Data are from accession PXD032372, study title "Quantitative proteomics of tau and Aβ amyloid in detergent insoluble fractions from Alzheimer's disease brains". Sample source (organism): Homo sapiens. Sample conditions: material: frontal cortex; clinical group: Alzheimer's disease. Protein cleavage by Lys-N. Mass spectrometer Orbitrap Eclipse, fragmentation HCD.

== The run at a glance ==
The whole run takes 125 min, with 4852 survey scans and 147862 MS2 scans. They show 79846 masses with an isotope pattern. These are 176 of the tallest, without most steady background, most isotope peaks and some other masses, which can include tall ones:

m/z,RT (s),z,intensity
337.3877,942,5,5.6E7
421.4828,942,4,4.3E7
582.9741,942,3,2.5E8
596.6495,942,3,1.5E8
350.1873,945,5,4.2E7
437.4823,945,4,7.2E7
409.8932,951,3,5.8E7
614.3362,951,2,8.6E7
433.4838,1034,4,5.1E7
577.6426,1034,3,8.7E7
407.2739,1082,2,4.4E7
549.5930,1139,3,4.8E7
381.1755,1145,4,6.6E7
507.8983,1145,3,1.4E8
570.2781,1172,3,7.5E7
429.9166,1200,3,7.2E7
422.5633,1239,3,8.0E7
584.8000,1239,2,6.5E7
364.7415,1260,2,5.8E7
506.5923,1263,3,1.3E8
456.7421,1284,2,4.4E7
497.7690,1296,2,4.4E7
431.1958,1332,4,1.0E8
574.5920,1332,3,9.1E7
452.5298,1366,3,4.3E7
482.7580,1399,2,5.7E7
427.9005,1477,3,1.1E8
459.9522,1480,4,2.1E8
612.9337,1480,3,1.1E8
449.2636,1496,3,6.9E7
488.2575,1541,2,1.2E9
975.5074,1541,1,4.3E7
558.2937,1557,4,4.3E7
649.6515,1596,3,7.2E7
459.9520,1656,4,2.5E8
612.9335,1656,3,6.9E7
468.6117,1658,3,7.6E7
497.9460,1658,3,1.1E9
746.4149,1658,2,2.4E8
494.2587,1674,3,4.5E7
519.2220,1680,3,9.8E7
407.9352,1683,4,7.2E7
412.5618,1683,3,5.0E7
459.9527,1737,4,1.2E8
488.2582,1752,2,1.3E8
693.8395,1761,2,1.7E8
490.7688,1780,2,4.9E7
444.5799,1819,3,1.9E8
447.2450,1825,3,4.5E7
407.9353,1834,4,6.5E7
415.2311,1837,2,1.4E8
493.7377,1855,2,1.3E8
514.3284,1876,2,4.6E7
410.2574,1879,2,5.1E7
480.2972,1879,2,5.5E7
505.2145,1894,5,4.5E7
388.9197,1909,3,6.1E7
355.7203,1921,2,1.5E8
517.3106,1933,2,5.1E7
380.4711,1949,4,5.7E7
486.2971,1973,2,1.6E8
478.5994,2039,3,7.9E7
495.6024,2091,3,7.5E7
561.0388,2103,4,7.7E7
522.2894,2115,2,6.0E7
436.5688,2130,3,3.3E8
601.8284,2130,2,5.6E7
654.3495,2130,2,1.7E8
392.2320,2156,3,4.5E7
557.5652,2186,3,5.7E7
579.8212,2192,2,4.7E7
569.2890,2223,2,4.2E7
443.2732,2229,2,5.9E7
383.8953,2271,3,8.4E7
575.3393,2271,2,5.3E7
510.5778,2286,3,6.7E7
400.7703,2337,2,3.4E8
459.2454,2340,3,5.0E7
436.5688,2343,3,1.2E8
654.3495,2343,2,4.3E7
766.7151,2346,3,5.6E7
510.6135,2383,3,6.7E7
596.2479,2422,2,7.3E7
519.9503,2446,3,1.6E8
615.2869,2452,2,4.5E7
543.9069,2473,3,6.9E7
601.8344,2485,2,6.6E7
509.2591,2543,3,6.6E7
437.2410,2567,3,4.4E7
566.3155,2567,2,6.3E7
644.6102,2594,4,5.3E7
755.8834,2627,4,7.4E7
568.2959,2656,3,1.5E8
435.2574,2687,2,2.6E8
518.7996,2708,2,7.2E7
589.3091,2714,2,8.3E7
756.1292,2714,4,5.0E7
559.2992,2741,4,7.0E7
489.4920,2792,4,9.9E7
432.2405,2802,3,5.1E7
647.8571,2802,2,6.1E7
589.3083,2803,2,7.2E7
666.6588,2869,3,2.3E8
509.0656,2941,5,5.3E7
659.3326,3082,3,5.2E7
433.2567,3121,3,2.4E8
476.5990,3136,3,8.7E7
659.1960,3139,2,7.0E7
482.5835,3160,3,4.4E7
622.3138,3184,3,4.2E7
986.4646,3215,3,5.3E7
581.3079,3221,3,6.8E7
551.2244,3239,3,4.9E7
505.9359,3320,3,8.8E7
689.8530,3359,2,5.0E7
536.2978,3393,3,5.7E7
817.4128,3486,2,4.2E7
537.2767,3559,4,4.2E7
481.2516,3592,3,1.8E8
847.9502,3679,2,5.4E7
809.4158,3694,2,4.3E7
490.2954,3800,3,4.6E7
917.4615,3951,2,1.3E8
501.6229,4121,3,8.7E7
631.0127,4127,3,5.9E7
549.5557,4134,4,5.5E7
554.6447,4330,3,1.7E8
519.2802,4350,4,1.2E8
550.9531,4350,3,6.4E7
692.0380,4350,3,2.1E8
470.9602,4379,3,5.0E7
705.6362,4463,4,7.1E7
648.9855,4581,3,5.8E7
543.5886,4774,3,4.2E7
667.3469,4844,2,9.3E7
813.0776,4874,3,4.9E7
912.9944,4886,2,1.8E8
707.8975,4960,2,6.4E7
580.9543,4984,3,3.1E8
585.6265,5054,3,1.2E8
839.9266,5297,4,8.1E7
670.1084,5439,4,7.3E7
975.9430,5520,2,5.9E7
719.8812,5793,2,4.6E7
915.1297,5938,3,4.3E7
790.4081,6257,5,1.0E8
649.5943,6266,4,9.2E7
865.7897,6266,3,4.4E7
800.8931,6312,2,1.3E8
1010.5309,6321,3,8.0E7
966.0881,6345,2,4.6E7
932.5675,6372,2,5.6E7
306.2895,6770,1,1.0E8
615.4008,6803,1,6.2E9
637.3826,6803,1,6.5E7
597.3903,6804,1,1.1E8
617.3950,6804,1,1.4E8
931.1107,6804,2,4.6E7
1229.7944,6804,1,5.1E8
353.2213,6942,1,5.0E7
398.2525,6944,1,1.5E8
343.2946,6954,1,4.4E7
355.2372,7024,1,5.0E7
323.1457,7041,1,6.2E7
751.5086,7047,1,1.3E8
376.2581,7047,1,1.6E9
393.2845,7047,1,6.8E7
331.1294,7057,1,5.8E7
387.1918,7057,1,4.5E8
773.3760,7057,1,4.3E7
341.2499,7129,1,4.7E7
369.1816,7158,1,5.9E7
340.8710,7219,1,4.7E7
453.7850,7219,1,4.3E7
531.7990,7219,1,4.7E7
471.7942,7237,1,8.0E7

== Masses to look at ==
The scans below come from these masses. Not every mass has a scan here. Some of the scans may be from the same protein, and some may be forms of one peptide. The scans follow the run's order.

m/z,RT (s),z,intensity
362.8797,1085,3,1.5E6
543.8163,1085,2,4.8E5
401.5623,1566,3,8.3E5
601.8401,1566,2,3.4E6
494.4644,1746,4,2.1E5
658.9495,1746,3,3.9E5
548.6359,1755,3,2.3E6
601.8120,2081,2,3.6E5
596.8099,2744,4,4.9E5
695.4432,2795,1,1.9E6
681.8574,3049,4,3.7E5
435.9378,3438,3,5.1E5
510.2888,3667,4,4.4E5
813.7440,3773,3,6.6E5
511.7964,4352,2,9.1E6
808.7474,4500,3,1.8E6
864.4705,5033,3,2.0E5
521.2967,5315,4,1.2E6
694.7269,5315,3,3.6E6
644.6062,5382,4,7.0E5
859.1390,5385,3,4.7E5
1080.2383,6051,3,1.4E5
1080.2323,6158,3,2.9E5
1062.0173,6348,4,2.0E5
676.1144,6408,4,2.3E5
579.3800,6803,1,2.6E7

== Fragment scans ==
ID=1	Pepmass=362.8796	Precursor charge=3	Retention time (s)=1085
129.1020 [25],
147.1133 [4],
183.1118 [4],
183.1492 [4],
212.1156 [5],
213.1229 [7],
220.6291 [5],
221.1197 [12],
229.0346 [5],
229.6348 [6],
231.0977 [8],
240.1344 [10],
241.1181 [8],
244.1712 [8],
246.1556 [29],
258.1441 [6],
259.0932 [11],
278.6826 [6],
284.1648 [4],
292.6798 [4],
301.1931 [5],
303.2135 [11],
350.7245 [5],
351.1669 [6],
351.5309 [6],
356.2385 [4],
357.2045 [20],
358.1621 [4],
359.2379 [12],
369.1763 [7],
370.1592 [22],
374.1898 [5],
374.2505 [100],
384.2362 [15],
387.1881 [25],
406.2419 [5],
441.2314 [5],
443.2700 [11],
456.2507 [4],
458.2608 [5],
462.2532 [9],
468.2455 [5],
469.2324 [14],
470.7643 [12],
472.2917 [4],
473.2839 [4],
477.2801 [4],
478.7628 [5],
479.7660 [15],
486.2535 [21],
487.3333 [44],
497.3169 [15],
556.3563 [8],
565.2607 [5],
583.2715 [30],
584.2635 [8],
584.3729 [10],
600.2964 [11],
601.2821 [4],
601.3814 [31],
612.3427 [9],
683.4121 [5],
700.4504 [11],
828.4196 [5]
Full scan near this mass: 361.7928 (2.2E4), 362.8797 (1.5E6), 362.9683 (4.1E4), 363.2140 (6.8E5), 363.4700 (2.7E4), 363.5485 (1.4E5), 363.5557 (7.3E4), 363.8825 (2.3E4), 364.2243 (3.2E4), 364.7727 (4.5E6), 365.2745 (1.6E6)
Identified fragments: y1 +K (147.11) | y2 +R (303.21) | y3 +A (374.25) | y4 +I (487.33) | y4^2 (244.17) | y5 +N (601.38) | y5^2 (301.19) | y6 +V (700.45) | y6^2 (350.72) | y8^2 +EE (479.77) | b2 +KE (258.14) | b3 +E (387.19) | b4 +V (486.25) | b5 +N (600.30) | b8^2 +IAR (470.76) | y1-H2O (129.10) | y3-H2O (356.24) | y5-NH3^2 (292.68) | y6-NH3 (683.41) | y7-H2O^2 (406.24) | b2-H2O (240.13) | b2-NH3 (241.12) | b3-H2O (369.18) | b3-NH3 (370.16) | b4-H2O (468.25) | b4-NH3 (469.23) | b5-NH3 (583.27) | b8-NH3^2 (462.25) | a4 (458.26) | p-NH3^3 (357.20) | int(EE-CO) (231.10) | int(EE) (259.09) | int(EEV) (358.16)
Top candidate: KEEVNIARK, probability 99%

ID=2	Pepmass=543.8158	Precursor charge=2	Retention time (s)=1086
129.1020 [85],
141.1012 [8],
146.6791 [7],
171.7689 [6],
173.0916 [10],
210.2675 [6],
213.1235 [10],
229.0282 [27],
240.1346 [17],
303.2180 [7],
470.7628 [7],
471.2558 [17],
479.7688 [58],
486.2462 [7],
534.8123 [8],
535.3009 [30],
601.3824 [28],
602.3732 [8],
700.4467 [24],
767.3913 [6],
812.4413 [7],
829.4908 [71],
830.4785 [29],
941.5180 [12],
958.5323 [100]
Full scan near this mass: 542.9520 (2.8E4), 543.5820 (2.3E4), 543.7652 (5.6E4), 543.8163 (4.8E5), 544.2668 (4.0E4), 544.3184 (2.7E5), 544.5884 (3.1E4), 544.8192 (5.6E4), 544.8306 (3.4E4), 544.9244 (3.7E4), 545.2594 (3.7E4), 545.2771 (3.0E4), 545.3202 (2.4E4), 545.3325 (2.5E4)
Same neutral mass as scan 1, at another charge and at about the same time. The peaks in common include scan 1's b8^2, y2, y5, y6 and y8^2.
Identified fragments: y2 +RK (303.22) | y5 +NIA (601.38) | y6 +V (700.45) | y7 +E (829.49) | y8 +E (958.53) | y8^2 (479.77) | b8^2 (470.76) | y1-H2O (129.10) | y8-NH3 (941.52) | y8-NH3^2 (471.26) | b2-H2O (240.13) | b7-NH3 (767.39) | p-H2O^2 (534.81) | p-NH3^2 (535.30)
Top candidate: KEEVNIARK, probability 99%

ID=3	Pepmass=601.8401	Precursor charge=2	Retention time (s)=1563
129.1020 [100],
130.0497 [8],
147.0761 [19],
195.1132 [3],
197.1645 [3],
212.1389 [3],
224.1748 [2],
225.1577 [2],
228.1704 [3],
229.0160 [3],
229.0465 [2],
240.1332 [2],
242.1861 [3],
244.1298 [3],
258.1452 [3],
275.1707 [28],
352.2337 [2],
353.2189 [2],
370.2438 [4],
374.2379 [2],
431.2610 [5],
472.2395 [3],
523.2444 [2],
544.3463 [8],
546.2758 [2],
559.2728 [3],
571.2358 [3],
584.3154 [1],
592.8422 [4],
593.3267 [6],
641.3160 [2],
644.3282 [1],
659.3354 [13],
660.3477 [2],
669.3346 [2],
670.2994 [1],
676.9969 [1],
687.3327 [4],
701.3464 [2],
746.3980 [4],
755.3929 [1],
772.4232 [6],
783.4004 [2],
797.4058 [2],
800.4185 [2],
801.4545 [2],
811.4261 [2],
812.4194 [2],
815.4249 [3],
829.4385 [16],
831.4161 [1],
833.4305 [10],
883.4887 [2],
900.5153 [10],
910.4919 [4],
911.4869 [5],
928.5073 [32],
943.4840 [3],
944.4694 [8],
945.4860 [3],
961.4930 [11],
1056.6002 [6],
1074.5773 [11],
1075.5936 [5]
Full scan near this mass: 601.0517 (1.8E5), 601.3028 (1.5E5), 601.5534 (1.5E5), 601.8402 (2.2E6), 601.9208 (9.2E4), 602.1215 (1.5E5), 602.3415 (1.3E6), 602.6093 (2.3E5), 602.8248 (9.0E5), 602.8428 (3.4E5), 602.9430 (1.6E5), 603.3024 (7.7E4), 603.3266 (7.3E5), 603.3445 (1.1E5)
Identified fragments: y1 +Q (147.08) | y2 +K (275.17) | y3 +V (374.24) | y4 +G (431.26) | y5 +L (544.35) | y7 +SD (746.40) | y8 +S (833.43) | y9 +Q (961.49) | y10 +L (1074.58) | b2 +KL (242.19) | b3 +Q (370.24) | b6 +SSD (659.34) | b7 +L (772.42) | b8 +G (829.44) | b9 +V (928.51) | b10 +K (1056.60) | y1-NH3 (130.05) | y2-NH3 (258.15) | y8-H2O (815.42) | y9-H2O (943.48) | y9-NH3 (944.47) | y9-H2O^2 (472.24) | b2-H2O (224.17) | b2-NH3 (225.16) | b3-H2O (352.23) | b3-NH3 (353.22) | b7-NH3 (755.39) | b8-H2O (811.43) | b8-NH3 (812.42) | b9-H2O (910.49) | b9-NH3 (911.49) | a9 (900.52) | p-NH3^2 (593.33) | int(VK) (228.17)
Top candidate: KLQSSDLGVKQ, probability 99%

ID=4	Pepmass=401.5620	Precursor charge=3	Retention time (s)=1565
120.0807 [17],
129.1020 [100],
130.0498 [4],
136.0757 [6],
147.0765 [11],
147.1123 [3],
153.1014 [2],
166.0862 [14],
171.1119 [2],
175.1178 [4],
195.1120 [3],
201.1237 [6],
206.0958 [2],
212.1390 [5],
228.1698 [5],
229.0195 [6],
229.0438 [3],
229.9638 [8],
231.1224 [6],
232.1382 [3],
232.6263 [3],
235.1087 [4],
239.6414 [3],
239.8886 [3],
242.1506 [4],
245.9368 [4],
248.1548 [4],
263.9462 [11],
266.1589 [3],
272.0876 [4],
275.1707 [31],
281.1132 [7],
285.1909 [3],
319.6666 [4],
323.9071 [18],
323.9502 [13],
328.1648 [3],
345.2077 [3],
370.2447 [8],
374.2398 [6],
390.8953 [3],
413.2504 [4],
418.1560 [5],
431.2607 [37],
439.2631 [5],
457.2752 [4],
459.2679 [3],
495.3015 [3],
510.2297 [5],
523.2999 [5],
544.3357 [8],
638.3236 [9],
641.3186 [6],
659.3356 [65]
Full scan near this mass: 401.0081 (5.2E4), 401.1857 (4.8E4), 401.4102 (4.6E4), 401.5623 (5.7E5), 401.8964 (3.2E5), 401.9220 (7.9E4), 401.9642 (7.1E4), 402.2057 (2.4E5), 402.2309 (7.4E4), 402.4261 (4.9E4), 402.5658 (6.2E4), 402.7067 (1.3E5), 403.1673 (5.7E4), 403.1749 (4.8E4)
The same neutral mass as scan 3, at another charge and at about the same time. Shared peaks include scan 3's b3, b6, y1, y2, y3 and y4.
Identified fragments: y1 +Q (147.08) | y2 +K (275.17) | y3 +V (374.24) | y4 +G (431.26) | b3 +KLQ (370.24) | b4 +S (457.28) | b6 +SD (659.34) | y1-NH3 (130.05) | y4-H2O (413.25) | b4-H2O (439.26) | b6-H2O (641.32) | int(GVK) (285.19) | int(QSSD) (418.16)
Top candidate: KLQSSDLGVKQ, probability 99%

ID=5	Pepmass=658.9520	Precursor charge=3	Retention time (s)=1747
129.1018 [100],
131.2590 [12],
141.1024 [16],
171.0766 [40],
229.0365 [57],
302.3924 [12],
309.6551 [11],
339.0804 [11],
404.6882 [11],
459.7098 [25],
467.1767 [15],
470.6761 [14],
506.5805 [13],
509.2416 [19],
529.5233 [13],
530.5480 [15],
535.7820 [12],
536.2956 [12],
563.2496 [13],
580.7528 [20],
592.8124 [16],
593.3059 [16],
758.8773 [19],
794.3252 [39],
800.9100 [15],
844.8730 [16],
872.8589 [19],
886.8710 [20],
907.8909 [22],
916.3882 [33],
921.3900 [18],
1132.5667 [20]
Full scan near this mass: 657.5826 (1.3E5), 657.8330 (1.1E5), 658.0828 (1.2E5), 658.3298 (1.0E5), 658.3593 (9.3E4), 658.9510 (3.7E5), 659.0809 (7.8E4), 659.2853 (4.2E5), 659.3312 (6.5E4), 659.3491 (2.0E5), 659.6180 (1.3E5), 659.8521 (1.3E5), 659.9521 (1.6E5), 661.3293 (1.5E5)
Identified fragments: y2 +C(cam)C(cam) (339.08) | y3 +K (467.18) | b7^2 (459.71) | b8^2 +V (509.24)
Top candidate: KERC(cam)SEQVQDFTKC(cam)C(cam), probability 90%

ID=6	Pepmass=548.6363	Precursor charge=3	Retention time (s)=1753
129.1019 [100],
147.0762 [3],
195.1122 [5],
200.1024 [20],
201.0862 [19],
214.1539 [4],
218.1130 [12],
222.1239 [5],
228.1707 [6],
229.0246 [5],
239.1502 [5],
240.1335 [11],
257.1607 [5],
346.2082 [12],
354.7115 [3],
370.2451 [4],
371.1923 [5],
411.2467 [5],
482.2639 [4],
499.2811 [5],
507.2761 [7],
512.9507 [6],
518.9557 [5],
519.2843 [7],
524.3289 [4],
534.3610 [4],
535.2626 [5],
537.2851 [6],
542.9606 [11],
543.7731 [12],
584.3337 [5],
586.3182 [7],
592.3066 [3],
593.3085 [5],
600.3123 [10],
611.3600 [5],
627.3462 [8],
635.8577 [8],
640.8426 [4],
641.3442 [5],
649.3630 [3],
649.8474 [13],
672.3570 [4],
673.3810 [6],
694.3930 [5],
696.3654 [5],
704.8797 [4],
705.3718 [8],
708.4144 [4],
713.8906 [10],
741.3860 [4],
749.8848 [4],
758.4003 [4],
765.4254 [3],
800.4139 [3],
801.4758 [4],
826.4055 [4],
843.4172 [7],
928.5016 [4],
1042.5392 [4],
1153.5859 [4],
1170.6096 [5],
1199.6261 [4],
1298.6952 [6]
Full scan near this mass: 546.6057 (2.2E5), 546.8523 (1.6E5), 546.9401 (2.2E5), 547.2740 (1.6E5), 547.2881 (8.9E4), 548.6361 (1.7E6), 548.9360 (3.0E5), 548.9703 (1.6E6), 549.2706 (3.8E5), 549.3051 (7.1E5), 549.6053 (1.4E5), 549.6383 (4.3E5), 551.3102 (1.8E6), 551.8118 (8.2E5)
Identified fragments: y2 +QA (218.11) | y3 +K (346.21) | y6 +DLV (673.38) | y7 +K (801.48) | y13^2 (758.40) | b2 +KQ (257.16) | b3 +L (370.25) | b4 +E (499.28) | b5 +Q (627.35) | b7 +SE (843.42) | b9^2 +KD (543.77) | b10 +L (1199.63) | b10^2 (600.31) | b11 +V (1298.70) | b11^2 (649.85) | b12^2 +K (713.89) | y2-H2O (200.10) | y2-NH3 (201.09) | y13-NH3^2 (749.88) | b2-H2O (239.15) | b2-NH3 (240.13) | b4-NH3 (482.26) | b6-H2O (696.37) | b7-NH3 (826.41) | b9-NH3^2 (535.26) | b11-H2O^2 (640.84) | b11-NH3^2 (641.34) | b12-H2O^2 (704.88) | b12-NH3^2 (705.37) | p-NH3^3 (542.96) | int(VK) (228.17) | int(QLE) (371.19)
Top candidate: KQLEQSEKDLVKQA, probability 99%
Further peaks fit a co-eluting peptide: KQEYDESGPSIVHR/3 at m/z 548.94, with y3 (411.25) | y4 (524.33) | y5 (611.36) | y6 (708.41)

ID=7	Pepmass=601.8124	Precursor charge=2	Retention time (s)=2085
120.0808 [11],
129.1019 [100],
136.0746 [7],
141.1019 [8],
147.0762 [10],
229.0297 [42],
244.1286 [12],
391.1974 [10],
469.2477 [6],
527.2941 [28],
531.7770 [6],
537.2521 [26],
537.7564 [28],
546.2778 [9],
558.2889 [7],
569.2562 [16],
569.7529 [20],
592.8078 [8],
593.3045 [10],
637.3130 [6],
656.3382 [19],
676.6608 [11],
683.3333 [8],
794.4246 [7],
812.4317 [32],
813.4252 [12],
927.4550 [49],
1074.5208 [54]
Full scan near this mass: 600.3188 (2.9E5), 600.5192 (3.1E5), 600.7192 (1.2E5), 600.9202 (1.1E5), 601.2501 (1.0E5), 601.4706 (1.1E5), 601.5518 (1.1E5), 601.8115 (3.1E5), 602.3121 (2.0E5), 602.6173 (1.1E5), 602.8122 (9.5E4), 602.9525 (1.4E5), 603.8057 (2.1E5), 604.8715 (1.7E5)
Identified fragments: y5 (527.29) | y6 +E (656.34) | y8 +GV (812.43) | y9 +D (927.46) | y10 +F (1074.52) | b3 +KFD (391.20) | y8-H2O (794.42) | p-H2O^2 (592.81) | p-NH3^2 (593.30) | imm F (120.08)
Top candidate: KFDGVEGPRTP, probability 99%

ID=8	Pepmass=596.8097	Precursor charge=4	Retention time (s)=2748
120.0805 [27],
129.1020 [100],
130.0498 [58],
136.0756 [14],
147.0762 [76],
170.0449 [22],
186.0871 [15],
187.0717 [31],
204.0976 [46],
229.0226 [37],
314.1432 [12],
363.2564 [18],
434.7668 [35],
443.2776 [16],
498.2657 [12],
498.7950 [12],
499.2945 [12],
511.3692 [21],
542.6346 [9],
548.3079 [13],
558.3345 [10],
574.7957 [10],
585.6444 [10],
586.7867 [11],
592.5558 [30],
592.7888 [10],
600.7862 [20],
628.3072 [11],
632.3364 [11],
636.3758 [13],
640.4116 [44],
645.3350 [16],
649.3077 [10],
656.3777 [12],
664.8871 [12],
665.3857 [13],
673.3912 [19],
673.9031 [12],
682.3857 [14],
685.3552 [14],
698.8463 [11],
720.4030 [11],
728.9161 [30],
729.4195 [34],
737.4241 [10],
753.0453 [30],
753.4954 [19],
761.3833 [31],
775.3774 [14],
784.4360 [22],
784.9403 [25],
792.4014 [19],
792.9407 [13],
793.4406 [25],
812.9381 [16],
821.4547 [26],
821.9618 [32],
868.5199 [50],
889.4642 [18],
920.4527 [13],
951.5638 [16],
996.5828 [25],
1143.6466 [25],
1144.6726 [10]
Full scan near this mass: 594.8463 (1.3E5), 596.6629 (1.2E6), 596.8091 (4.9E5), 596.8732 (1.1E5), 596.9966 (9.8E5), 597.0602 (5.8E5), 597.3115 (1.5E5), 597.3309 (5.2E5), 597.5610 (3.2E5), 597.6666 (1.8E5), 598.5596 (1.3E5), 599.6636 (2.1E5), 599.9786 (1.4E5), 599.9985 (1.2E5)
Identified fragments: y6 (632.34) | y7 +E (761.38) | y8 +K (889.46) | y18^3 (685.36) | b10^2 (600.79) | b11^2 +P (649.31) | b12^2 +V (698.85) | y2-H2O (187.07) | p-NH3^4 (592.56) | imm F (120.08) | imm Y (136.08)
Top candidate: KDSSQTSRFYPVVKEGRTLDA, probability 90%
Further peaks fit a co-eluting peptide: KRILELDQFKGQQGQ/3 at m/z 596.66, with y1 (147.08) | y2 (204.10) | b4 (511.37) | b5 (640.41) | y6 (645.34) | b6 (753.50) | y7 (792.40) | b7 (868.52) | y8 (920.45) | b8 (996.58) | b9 (1143.65)

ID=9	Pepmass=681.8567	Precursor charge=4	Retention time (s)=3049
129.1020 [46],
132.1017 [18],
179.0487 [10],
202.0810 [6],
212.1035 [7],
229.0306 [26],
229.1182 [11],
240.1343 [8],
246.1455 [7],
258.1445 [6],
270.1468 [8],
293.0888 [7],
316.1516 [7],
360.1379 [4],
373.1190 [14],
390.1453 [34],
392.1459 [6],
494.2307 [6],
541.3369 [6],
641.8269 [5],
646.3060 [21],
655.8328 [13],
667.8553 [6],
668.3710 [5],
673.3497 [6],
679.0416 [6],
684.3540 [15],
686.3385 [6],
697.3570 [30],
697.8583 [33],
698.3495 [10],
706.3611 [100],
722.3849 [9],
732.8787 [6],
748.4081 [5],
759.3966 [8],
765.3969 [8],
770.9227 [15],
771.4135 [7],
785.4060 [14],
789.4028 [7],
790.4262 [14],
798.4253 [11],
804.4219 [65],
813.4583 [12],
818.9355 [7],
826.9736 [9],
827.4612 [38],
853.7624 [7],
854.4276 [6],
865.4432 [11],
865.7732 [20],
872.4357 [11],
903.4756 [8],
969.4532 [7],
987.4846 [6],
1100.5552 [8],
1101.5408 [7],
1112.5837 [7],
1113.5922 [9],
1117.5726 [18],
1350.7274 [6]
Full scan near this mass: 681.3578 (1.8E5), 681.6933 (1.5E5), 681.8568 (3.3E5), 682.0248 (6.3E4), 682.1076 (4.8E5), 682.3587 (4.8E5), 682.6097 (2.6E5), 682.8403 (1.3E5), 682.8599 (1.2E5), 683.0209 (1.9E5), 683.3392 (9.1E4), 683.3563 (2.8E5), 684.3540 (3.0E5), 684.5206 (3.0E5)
Identified fragments: y1 +L (132.10) | y2 +N (246.15) | y10 (1117.57) | y23^3 (789.40) | b2 +KE (258.14) | b6 (646.31) | b13^2 (655.83) | b14^2 +T (706.36) | b16^2 +PV (804.42) | b18^2 +PT (903.48) | b20^3 +KT (679.04) | y2-NH3 (229.12) | y3-NH3 (316.15) | y10-NH3 (1100.56) | y14-H2O^2 (748.41) | b2-H2O (240.13) | b14-H2O^2 (697.36) | b14-NH3^2 (697.86) | int(SN) (202.08) | int(ETE) (360.14) | int(PTKTEE) (686.34)
Top candidate: KETESAPGSPRAVTPVPTKTEEVSNL, probability 90%

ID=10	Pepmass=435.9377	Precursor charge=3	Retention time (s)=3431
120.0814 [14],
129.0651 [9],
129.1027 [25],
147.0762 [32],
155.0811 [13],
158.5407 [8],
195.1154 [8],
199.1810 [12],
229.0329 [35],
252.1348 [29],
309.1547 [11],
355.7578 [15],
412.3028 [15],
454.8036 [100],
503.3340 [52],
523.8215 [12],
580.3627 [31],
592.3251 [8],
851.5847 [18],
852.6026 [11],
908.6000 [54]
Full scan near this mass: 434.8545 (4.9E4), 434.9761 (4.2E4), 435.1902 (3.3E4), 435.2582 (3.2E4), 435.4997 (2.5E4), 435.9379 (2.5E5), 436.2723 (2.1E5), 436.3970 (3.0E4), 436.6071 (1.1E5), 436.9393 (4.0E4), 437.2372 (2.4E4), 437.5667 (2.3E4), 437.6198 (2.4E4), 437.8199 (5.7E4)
Identified fragments: y2 +AG (147.08) | b8 (851.58) | b9 +G (908.60) | b9^2 (454.80) | b10^2 +P (503.33) | b12^2 +PG (580.36) | y2-H2O (129.07) | int(GP) (155.08) | int(GPP) (252.13) | int(GPPG) (309.15)
Top candidate: KGIRAVLLGPPGAG, probability 90%

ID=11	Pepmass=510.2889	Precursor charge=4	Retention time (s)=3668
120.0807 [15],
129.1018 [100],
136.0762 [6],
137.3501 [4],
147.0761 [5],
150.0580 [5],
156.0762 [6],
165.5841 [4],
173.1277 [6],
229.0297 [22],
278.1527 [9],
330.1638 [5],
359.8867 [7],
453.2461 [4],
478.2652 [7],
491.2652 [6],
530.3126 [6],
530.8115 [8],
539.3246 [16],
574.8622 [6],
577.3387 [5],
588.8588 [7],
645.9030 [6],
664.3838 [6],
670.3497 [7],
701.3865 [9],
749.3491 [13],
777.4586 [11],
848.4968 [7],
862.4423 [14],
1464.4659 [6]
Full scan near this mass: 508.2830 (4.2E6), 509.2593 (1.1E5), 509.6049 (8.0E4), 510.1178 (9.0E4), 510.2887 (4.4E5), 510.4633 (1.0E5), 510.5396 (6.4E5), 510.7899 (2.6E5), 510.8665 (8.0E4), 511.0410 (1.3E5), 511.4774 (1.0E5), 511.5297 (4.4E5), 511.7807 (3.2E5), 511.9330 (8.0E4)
Identified fragments: y1 +M (150.06) | y2 +K (278.15) | y5 +GGV (491.27) | y7 +EE (749.35) | y8 +I (862.44) | y13^2 (670.35) | y18^4 (478.27) | b10^2 (539.32) | b10^3 (359.89) | b11^2 +V (588.86) | b10-H2O^2 (530.31) | b10-NH3^2 (530.81) | int(TVE) (330.16)
Top candidate: KTVEIKAIGHVIEEGGVKM, probability 90%

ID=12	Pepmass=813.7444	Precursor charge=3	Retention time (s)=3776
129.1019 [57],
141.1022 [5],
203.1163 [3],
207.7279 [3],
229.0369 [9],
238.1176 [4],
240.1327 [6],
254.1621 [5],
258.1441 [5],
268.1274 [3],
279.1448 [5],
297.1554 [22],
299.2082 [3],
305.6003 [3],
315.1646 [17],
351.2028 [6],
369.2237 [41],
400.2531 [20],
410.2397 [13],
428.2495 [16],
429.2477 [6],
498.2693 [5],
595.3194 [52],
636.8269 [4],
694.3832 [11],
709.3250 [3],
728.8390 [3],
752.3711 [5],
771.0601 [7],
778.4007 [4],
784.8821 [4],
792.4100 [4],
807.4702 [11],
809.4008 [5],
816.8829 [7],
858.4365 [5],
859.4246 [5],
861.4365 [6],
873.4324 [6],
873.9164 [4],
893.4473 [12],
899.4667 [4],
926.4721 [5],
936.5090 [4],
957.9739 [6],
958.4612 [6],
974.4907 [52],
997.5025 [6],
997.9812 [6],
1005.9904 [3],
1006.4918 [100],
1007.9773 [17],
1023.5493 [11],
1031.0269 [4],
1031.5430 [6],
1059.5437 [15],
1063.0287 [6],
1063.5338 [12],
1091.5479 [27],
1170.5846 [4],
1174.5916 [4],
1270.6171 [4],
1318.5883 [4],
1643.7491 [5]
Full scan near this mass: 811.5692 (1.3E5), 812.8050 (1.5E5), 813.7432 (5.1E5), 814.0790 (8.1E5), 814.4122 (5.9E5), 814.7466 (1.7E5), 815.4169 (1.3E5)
Identified fragments: y3 +PRP (369.22) | y4 +E (498.27) | y5 +P (595.32) | y6 +V (694.38) | y7 +L (807.47) | y8 +E (936.51) | y9 +S (1023.55) | y10 +M(ox) (1170.58) | y16^2 (893.45) | y17^2 +E (957.97) | y18^2 +P (1006.49) | y19^2 +L (1063.03) | y20^2 +G (1091.55) | b2 +(ac)-SK (258.14) | b3 +G (315.16) | b4 +L (428.25) | b14^2 (752.37) | b15^2 +E (816.88) | b16^2 +L (873.43) | y2-H2O (254.16) | y18-CH4SO^2 (974.49) | y18-H2O^2 (997.50) | y18-NH3^2 (997.98) | y20-CH4SO^2 (1059.54) | b2-H2O (240.13) | b3-H2O (297.16) | b4-H2O (410.24) | a4 (400.25) | p-CH4SO^3 (792.41) | int(KGL) (299.21) | y19^2 iso1 (1063.53)
Top candidate: (ac)-SKGLPETRTDAAM(ox)SELVPEPRP, probability 99%

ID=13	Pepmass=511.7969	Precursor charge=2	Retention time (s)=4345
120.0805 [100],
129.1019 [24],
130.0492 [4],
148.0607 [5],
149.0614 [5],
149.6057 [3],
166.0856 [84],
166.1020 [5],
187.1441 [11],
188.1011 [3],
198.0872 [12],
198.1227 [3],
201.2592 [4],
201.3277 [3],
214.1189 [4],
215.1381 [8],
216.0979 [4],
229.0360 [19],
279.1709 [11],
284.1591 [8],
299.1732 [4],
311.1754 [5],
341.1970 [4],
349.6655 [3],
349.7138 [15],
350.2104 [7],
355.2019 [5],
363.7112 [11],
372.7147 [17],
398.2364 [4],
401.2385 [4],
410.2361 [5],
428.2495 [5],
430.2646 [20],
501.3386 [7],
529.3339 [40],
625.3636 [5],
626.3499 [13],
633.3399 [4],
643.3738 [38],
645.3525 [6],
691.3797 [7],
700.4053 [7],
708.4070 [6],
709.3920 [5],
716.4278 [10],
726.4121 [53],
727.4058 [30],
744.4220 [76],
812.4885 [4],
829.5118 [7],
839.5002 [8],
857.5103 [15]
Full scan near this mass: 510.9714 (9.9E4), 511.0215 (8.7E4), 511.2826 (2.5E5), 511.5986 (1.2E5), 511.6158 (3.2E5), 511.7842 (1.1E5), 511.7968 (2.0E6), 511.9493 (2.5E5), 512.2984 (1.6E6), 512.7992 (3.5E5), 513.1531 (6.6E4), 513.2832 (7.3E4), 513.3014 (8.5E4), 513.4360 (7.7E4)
Identified fragments: y1 +F (166.09) | y2 +L (279.17) | b4 (430.26) | b5 +V (529.33) | b6 +N (643.37) | b7 +T (744.42) | b7^2 (372.71) | b8 +L (857.51) | b2-H2O (198.12) | b3-H2O (299.17) | b6-H2O (625.36) | b6-NH3 (626.35) | b7-H2O (726.41) | b7-H2O^2 (363.71) | b8-H2O (839.50) | a5 (501.34) | a7 (716.43) | a8 (829.51) | int(TL-CO) (187.14) | int(NT-CO) (188.10) | int(NT-H2O) (198.09) | int(VN) (214.12) | int(TL) (215.14) | int(NT) (216.10) | int(STLV) (401.24) | int(TLVN) (428.25) | imm F (120.08)
Top candidate: KSTLVNTLF, probability 99%

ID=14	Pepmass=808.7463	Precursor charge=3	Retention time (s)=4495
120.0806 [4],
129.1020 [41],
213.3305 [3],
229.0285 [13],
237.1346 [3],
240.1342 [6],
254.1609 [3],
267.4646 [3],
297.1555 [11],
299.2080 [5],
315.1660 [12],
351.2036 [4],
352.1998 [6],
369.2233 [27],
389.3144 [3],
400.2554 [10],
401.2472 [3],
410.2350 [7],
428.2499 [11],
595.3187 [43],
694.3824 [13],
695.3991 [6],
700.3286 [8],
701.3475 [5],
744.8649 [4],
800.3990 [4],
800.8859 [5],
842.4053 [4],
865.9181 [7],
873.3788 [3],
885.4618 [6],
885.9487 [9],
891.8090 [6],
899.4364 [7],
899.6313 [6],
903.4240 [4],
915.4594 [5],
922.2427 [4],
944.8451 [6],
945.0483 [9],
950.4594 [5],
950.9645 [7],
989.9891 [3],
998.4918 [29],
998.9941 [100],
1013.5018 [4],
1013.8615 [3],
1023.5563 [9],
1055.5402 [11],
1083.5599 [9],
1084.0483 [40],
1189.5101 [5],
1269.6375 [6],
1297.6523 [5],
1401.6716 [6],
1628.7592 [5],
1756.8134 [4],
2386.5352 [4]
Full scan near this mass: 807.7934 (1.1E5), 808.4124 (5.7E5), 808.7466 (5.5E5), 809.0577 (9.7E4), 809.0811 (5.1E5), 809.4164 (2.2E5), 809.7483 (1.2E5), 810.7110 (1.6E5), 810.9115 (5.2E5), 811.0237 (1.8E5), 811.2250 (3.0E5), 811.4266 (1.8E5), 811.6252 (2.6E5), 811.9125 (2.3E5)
Identified fragments: y3 +PRP (369.22) | y5 +PE (595.32) | y6 +V (694.38) | y9 +SEL (1023.56) | y16^2 (885.46) | y18^2 +PE (998.49) | y20^2 +GL (1083.56) | b13 (1401.67) | b13^2 (701.35) | b14^2 +S (744.86) | b16^2 +EL (865.92) | b17^2 +V (915.46) | y2-H2O (254.16) | y3-NH3 (352.20) | y18-NH3^2 (989.99) | int(KGL) (299.21) | int(PETRTD) (700.33)
Top candidate: (carb)-SKGLPETRTDAAMSELVPEPRP, probability 35%

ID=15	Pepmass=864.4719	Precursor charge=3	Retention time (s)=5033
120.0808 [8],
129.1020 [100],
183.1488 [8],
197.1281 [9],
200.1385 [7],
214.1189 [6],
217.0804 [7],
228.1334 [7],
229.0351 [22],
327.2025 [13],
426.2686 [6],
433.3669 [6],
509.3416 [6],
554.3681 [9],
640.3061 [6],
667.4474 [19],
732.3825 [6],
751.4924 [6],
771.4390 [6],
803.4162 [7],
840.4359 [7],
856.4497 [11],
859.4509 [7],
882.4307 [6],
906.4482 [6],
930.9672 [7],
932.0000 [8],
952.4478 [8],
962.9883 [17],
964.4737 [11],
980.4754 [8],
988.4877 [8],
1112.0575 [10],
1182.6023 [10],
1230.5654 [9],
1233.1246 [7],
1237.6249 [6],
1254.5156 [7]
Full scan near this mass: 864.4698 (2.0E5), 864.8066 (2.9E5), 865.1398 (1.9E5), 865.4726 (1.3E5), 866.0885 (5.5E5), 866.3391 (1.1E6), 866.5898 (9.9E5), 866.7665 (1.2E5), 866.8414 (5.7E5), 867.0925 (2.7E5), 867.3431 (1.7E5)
Identified fragments: y10 (1230.57) | y17^2 (962.99) | y21^2 (1182.60) | b5 (554.37) | b6 +I (667.45) | y8-H2O (964.47) | imm F (120.08)
Top candidate: KVVNIIPVIAKADTM(ox)TLEEKSEF, probability 60%

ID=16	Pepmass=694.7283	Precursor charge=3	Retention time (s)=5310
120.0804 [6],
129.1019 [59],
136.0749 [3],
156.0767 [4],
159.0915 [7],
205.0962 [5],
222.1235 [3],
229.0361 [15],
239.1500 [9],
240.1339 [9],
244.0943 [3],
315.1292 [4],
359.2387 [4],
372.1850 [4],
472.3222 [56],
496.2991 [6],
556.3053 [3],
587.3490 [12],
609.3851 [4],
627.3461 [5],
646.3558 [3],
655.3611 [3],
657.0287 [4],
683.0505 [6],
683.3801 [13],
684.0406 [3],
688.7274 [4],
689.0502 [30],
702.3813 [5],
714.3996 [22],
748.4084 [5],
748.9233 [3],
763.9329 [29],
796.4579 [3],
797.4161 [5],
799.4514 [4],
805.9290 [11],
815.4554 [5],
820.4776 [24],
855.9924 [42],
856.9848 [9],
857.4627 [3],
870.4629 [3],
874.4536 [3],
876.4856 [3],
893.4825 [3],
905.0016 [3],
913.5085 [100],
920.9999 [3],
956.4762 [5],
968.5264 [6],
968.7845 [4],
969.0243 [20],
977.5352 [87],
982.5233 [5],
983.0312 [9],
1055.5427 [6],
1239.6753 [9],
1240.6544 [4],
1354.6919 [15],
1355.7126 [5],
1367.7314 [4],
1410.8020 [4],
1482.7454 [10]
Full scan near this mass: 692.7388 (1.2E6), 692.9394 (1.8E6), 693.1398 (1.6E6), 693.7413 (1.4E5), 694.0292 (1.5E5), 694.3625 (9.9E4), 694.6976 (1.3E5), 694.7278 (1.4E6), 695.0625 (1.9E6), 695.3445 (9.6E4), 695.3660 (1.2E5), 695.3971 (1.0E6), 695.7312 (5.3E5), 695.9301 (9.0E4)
Identified fragments: y3 +RAL (359.24) | y4 +L (472.32) | y5 +D (587.35) | y6 +D (702.38) | y7 +L (815.46) | y12^2 (714.40) | y13^2 +V (763.93) | y14^2 +L (820.48) | y15^2 +A (855.99) | y16^2 +D (913.51) | y17^2 +Q (977.54) | b3 +KQD (372.19) | b5 +AL (556.31) | b13^2 (748.41) | b14^2 +D (805.93) | y16-NH3^2 (905.00) | y17-H2O^2 (968.53) | y17-NH3^2 (969.02) | b2-H2O (239.15) | b2-NH3 (240.13) | b2-H2O^2 (120.08) | b14-NH3^2 (797.42) | p-H2O^3 (688.73) | p-NH3^3 (689.05) | int(QDA) (315.13)
Top candidate: KQDALVSLRQQLDDLRAL, probability 99%

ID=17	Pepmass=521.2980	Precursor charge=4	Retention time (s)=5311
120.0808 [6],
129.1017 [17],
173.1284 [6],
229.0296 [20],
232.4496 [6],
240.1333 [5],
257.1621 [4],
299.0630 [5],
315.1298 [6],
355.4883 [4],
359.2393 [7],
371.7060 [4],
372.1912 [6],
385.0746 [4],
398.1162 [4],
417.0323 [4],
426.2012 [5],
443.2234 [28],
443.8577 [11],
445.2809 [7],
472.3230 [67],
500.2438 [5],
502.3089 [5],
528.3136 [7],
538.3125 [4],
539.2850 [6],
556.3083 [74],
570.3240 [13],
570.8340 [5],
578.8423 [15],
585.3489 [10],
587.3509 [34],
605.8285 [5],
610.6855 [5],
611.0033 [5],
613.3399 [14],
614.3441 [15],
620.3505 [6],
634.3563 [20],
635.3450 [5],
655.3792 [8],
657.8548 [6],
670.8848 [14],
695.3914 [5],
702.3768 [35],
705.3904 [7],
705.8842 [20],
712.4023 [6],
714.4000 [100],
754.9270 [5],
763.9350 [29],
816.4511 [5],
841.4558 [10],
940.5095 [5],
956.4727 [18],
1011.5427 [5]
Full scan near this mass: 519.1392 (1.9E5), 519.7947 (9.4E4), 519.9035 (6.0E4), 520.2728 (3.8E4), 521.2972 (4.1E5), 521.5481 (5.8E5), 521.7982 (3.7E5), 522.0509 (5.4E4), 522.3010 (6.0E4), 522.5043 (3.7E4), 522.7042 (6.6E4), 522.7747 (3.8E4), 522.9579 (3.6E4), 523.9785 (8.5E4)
The same neutral mass as scan 16, in a different charge state and at about the same time. Shared peaks include scan 16's b3, b5, y3, y4, y5, y6, y12^2 and y13^2.
Identified fragments: y3 +RAL (359.24) | y4 +L (472.32) | y5 +D (587.35) | y6 +D (702.38) | y10^2 (614.34) | y11^2 +L (670.88) | y12^2 +S (714.40) | y13^2 +V (763.94) | b2 +KQ (257.16) | b3 +D (372.19) | b4 +A (443.22) | b5 +L (556.31) | b6 +V (655.38) | b7^2 +S (371.71) | b10^2 +LRQ (570.32) | b11^2 +Q (634.36) | y10-NH3^2 (605.83) | y12-H2O^2 (705.39) | y12-NH3^2 (705.88) | y13-H2O^2 (754.93) | b2-NH3 (240.13) | b2-H2O^2 (120.08) | b4-NH3 (426.20) | b5-NH3 (539.29) | a5 (528.31) | int(QDA) (315.13) | int(DDLR) (500.24)
Top candidate: KQDALVSLRQQLDDLRAL, probability 99%

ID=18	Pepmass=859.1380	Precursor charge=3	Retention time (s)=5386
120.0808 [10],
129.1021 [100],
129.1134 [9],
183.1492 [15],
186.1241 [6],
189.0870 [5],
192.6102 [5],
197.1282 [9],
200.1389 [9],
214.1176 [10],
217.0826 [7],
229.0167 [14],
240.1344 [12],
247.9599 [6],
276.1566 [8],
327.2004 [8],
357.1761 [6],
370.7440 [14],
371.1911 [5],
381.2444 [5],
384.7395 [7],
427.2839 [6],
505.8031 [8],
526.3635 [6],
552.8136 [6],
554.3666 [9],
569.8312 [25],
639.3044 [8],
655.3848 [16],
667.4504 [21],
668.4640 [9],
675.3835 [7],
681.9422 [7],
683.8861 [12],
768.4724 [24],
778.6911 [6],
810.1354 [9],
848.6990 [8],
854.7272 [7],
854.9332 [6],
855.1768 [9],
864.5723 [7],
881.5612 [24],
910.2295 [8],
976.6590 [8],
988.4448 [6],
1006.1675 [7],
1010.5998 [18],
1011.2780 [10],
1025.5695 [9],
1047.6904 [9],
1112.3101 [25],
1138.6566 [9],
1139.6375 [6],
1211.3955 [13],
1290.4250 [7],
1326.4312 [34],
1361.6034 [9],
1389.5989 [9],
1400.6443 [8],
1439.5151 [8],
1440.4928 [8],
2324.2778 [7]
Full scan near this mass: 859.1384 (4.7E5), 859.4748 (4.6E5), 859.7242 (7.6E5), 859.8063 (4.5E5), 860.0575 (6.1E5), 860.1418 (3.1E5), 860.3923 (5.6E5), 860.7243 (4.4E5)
Identified fragments: y5 (639.30) | y12 (1400.64) | b5 (554.37) | b6 +I (667.45) | b9 +PVI (976.66) | b10 +A (1047.69) | imm F (120.08)
Top candidate: KVVNIIPVIAKADTMTLEEKSEF, probability 90%

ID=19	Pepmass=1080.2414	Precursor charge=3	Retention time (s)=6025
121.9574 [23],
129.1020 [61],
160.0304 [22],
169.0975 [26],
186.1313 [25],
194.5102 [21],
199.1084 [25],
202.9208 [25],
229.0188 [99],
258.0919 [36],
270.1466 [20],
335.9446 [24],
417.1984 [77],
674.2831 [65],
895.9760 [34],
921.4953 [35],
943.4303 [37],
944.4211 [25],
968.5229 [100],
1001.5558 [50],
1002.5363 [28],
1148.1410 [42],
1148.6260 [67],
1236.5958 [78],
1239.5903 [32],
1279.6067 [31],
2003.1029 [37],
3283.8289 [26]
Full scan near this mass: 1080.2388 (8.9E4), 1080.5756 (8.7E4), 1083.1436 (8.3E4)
Identified fragments: y4 (417.20) | y6 +PC(cam) (674.28) | y9 +PAT (943.43) | y12 +PPV (1236.60) | b9 (968.52) | b20^2 (1001.56) | b23^2 +PPV (1148.14) | int(PAT) (270.15)
Top candidate: KRLNDNGGLPPGEGLLGTVLPPVPATPC(cam)PTAE selected as M+1, probability 60%

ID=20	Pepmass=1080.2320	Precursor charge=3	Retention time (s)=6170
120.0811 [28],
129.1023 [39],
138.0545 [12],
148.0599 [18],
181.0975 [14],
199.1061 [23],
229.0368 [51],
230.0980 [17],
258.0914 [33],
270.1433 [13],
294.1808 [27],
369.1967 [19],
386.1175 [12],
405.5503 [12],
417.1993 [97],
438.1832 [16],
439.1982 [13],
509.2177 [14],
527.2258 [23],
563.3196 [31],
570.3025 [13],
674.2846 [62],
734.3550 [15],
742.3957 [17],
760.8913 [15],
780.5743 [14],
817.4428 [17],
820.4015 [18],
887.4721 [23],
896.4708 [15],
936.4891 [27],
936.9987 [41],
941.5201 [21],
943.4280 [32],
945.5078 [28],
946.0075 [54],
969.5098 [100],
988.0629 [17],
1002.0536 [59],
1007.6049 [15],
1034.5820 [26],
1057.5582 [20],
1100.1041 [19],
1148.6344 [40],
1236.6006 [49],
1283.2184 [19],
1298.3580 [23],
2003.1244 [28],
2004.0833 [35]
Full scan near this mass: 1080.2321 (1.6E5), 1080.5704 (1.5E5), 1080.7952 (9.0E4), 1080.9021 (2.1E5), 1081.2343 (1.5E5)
Identified fragments: y1 +E (148.06) | y4 +PTA (417.20) | y6 +PC(cam) (674.28) | y9 +PAT (943.43) | y12 +PPV (1236.60) | b6 (742.40) | b9 +GGL (969.51) | b19^2 (945.51) | b20 +L (2003.12) | b20^2 (1002.05) | b23^2 +PPV (1148.63) | b26^2 +PAT (1283.22) | b18-NH3^2 (887.47) | b19-H2O^2 (936.49) | b19-NH3^2 (937.00) | a9 (941.52) | int(PC(cam)-CO) (230.10) | int(PC(cam)) (258.09) | int(PPV) (294.18) | int(PPVPAT) (563.32) | b19^2 iso1 (946.01)
Top candidate: KRLNDN(deam)GGLPPGEGLLGTVLPPVPATPC(cam)PTAE, probability 75%; KRLN(deam)DNGGLPPGEGLLGTVLPPVPATPC(cam)PTAE, probability 10%

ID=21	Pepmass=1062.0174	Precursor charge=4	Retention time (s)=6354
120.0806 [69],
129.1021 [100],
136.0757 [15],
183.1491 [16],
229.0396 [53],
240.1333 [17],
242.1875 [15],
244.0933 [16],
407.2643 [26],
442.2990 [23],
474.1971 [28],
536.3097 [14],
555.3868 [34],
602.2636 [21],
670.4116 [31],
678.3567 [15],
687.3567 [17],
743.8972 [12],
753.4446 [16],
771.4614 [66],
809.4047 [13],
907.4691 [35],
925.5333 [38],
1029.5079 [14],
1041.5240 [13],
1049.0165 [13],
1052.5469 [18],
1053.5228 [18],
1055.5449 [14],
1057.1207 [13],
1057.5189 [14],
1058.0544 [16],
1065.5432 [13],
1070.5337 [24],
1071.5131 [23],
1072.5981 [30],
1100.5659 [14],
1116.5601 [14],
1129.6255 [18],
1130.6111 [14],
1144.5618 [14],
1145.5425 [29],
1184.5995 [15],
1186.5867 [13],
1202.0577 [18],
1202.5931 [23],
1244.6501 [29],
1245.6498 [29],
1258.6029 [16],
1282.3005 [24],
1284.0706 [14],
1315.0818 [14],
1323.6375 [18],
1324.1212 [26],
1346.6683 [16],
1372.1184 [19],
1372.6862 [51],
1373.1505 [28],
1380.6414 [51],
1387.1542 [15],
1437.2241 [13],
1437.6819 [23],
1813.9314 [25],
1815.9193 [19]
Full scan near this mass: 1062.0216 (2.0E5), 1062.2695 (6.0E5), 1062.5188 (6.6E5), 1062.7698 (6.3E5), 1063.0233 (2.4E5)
Identified fragments: y3 +KFL (407.26) | y4 +E (536.31) | y8 (1070.53) | y10 +YI (1346.67) | y14 (1813.93) | y14^2 (907.47) | y18^2 (1202.06) | y20^2 +NE (1323.64) | y21^2 +N (1380.64) | b2 +KL (242.19) | b4 +TV (442.30) | b5 +I (555.39) | b6 +D (670.41) | b7 +T (771.46) | b9 +PG (925.53) | b10 +F (1072.60) | b11 +G (1129.63) | b12 +D (1244.65) | b13 +Q (1372.69) | y6-H2O (809.40) | y20-NH3^2 (1315.08) | y21-NH3^2 (1372.12) | b7-H2O (753.44) | b13-NH3^2 (678.36) | p-H2O^4 (1057.52) | int(DQ) (244.09) | int(PGFGD) (474.20) | imm F (120.08) | imm Y (136.08) | b12 iso1 (1245.65)
Top candidate: KLTVIDTPGFGDQINNENC(cam)WEPIEKYINEQYEKFL, probability 99%

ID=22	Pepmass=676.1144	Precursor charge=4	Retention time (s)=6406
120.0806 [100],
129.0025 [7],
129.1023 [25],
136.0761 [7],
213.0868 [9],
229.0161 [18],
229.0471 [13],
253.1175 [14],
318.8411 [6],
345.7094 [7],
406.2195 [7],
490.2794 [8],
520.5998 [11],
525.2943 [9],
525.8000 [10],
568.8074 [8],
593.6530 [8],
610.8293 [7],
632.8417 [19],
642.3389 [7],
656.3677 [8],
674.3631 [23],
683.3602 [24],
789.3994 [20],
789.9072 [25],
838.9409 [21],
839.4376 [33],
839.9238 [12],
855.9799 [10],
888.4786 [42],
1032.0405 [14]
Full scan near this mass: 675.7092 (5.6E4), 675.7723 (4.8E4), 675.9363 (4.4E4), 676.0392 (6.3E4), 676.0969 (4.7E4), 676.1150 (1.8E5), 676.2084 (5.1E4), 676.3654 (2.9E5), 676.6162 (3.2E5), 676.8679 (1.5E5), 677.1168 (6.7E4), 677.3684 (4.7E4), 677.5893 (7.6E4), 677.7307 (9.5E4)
Identified fragments: y2 +FS (253.12) | b10^2 (525.29) | b11^2 +S (568.81) | b12^2 +Q (632.84) | b13^2 +T (683.36) | b15^2 +PD (789.40) | b16^2 +V (838.94) | b17^2 +V (888.48) | b13-H2O^2 (674.36) | b20-H2O^2 (1032.04) | int(PD) (213.09) | imm F (120.08) | b10^2 iso1 (525.80) | b15^2 iso1 (789.91) | b16^2 iso1 (839.44)
Top candidate: KRGIHSAIDASQTPDVVFASILAAFS, probability 90%

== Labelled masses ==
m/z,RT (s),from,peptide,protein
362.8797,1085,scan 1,KEEVNIARK,SEPTIN3
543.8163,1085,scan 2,KEEVNIARK,SEPTIN3
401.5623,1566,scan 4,KLQSSDLGVKQ,RUFY3
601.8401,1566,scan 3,KLQSSDLGVKQ,RUFY3
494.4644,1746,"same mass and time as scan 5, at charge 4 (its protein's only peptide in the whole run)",KERC(cam)SEQVQDFTKC(cam)C(cam),CMC1 (rests on one peptide)
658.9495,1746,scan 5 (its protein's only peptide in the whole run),KERC(cam)SEQVQDFTKC(cam)C(cam),CMC1 (rests on one peptide)
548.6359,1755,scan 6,KQLEQSEKDLVKQA,RUFY3
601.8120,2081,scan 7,KFDGVEGPRTP,LARP1
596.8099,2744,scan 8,KDSSQTSRFYPVVKEGRTLDA,LARP1
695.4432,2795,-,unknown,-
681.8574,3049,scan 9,KETESAPGSPRAVTPVPTKTEEVSNL,LARP1
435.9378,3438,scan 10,KGIRAVLLGPPGAG,AK2
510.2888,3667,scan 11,KTVEIKAIGHVIEEGGVKM,SEPTIN3
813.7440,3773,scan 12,(ac)-SKGLPETRTDAAM(ox)SELVPEPRP,SEPTIN3
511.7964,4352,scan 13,KSTLVNTLF,SEPTIN3
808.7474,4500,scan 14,(carb)-SKGLPETRTDAAMSELVPEPRP (only a guess),"SEPTIN3, if the peptide is right"
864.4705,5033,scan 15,KVVNIIPVIAKADTM(ox)TLEEKSEF (uncertain),"SEPTIN3, if the peptide is right"
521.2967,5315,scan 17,KQDALVSLRQQLDDLRAL,RUFY3
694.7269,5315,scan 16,KQDALVSLRQQLDDLRAL,RUFY3
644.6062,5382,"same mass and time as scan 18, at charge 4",KVVNIIPVIAKADTMTLEEKSEF,SEPTIN3
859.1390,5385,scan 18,KVVNIIPVIAKADTMTLEEKSEF,SEPTIN3
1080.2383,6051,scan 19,KRLNDNGGLPPGEGLLGTVLPPVPATPC(cam)PTAE selected as M+1 (uncertain),"SEPTIN3, if the peptide is right"
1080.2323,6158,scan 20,KRLNDN(deam)GGLPPGEGLLGTVLPPVPATPC(cam)PTAE (site uncertain),SEPTIN3
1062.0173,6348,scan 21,KLTVIDTPGFGDQINNENC(cam)WEPIEKYINEQYEKFL,SEPTIN3
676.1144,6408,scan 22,KRGIHSAIDASQTPDVVFASILAAFS,AK2
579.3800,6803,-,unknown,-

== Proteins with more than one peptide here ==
- Scans 1, 2, 11, 12, 13, 18, 20 and 21: 7 peptides of Neuronal-specific septin-3 (SEPTIN3, Q9UH03). These scans cover residues 2-23, 74-82, 101-163, 198-220 and 327-358 of its 358 residues. Scans 14, 15 and 19 may belong here too.
- Scans 3, 4, 6, 16 and 17: 3 peptides of Protein RUFY3 (RUFY3, Q7L099). These scans cover residues 387-404, 411-421 and 441-454 of its 469 residues.
- Scans 7, 8 and 9: 3 peptides of La-related protein 1 (LARP1, Q6PKG0). These scans cover residues 367-377, 513-538 and 792-812 of its 1096 residues.
- Scans 10 and 22: 2 peptides of Adenylate kinase 2, mitochondrial (AK2, P54819). These scans cover residues 14-27 and 203-228 of its 239 residues.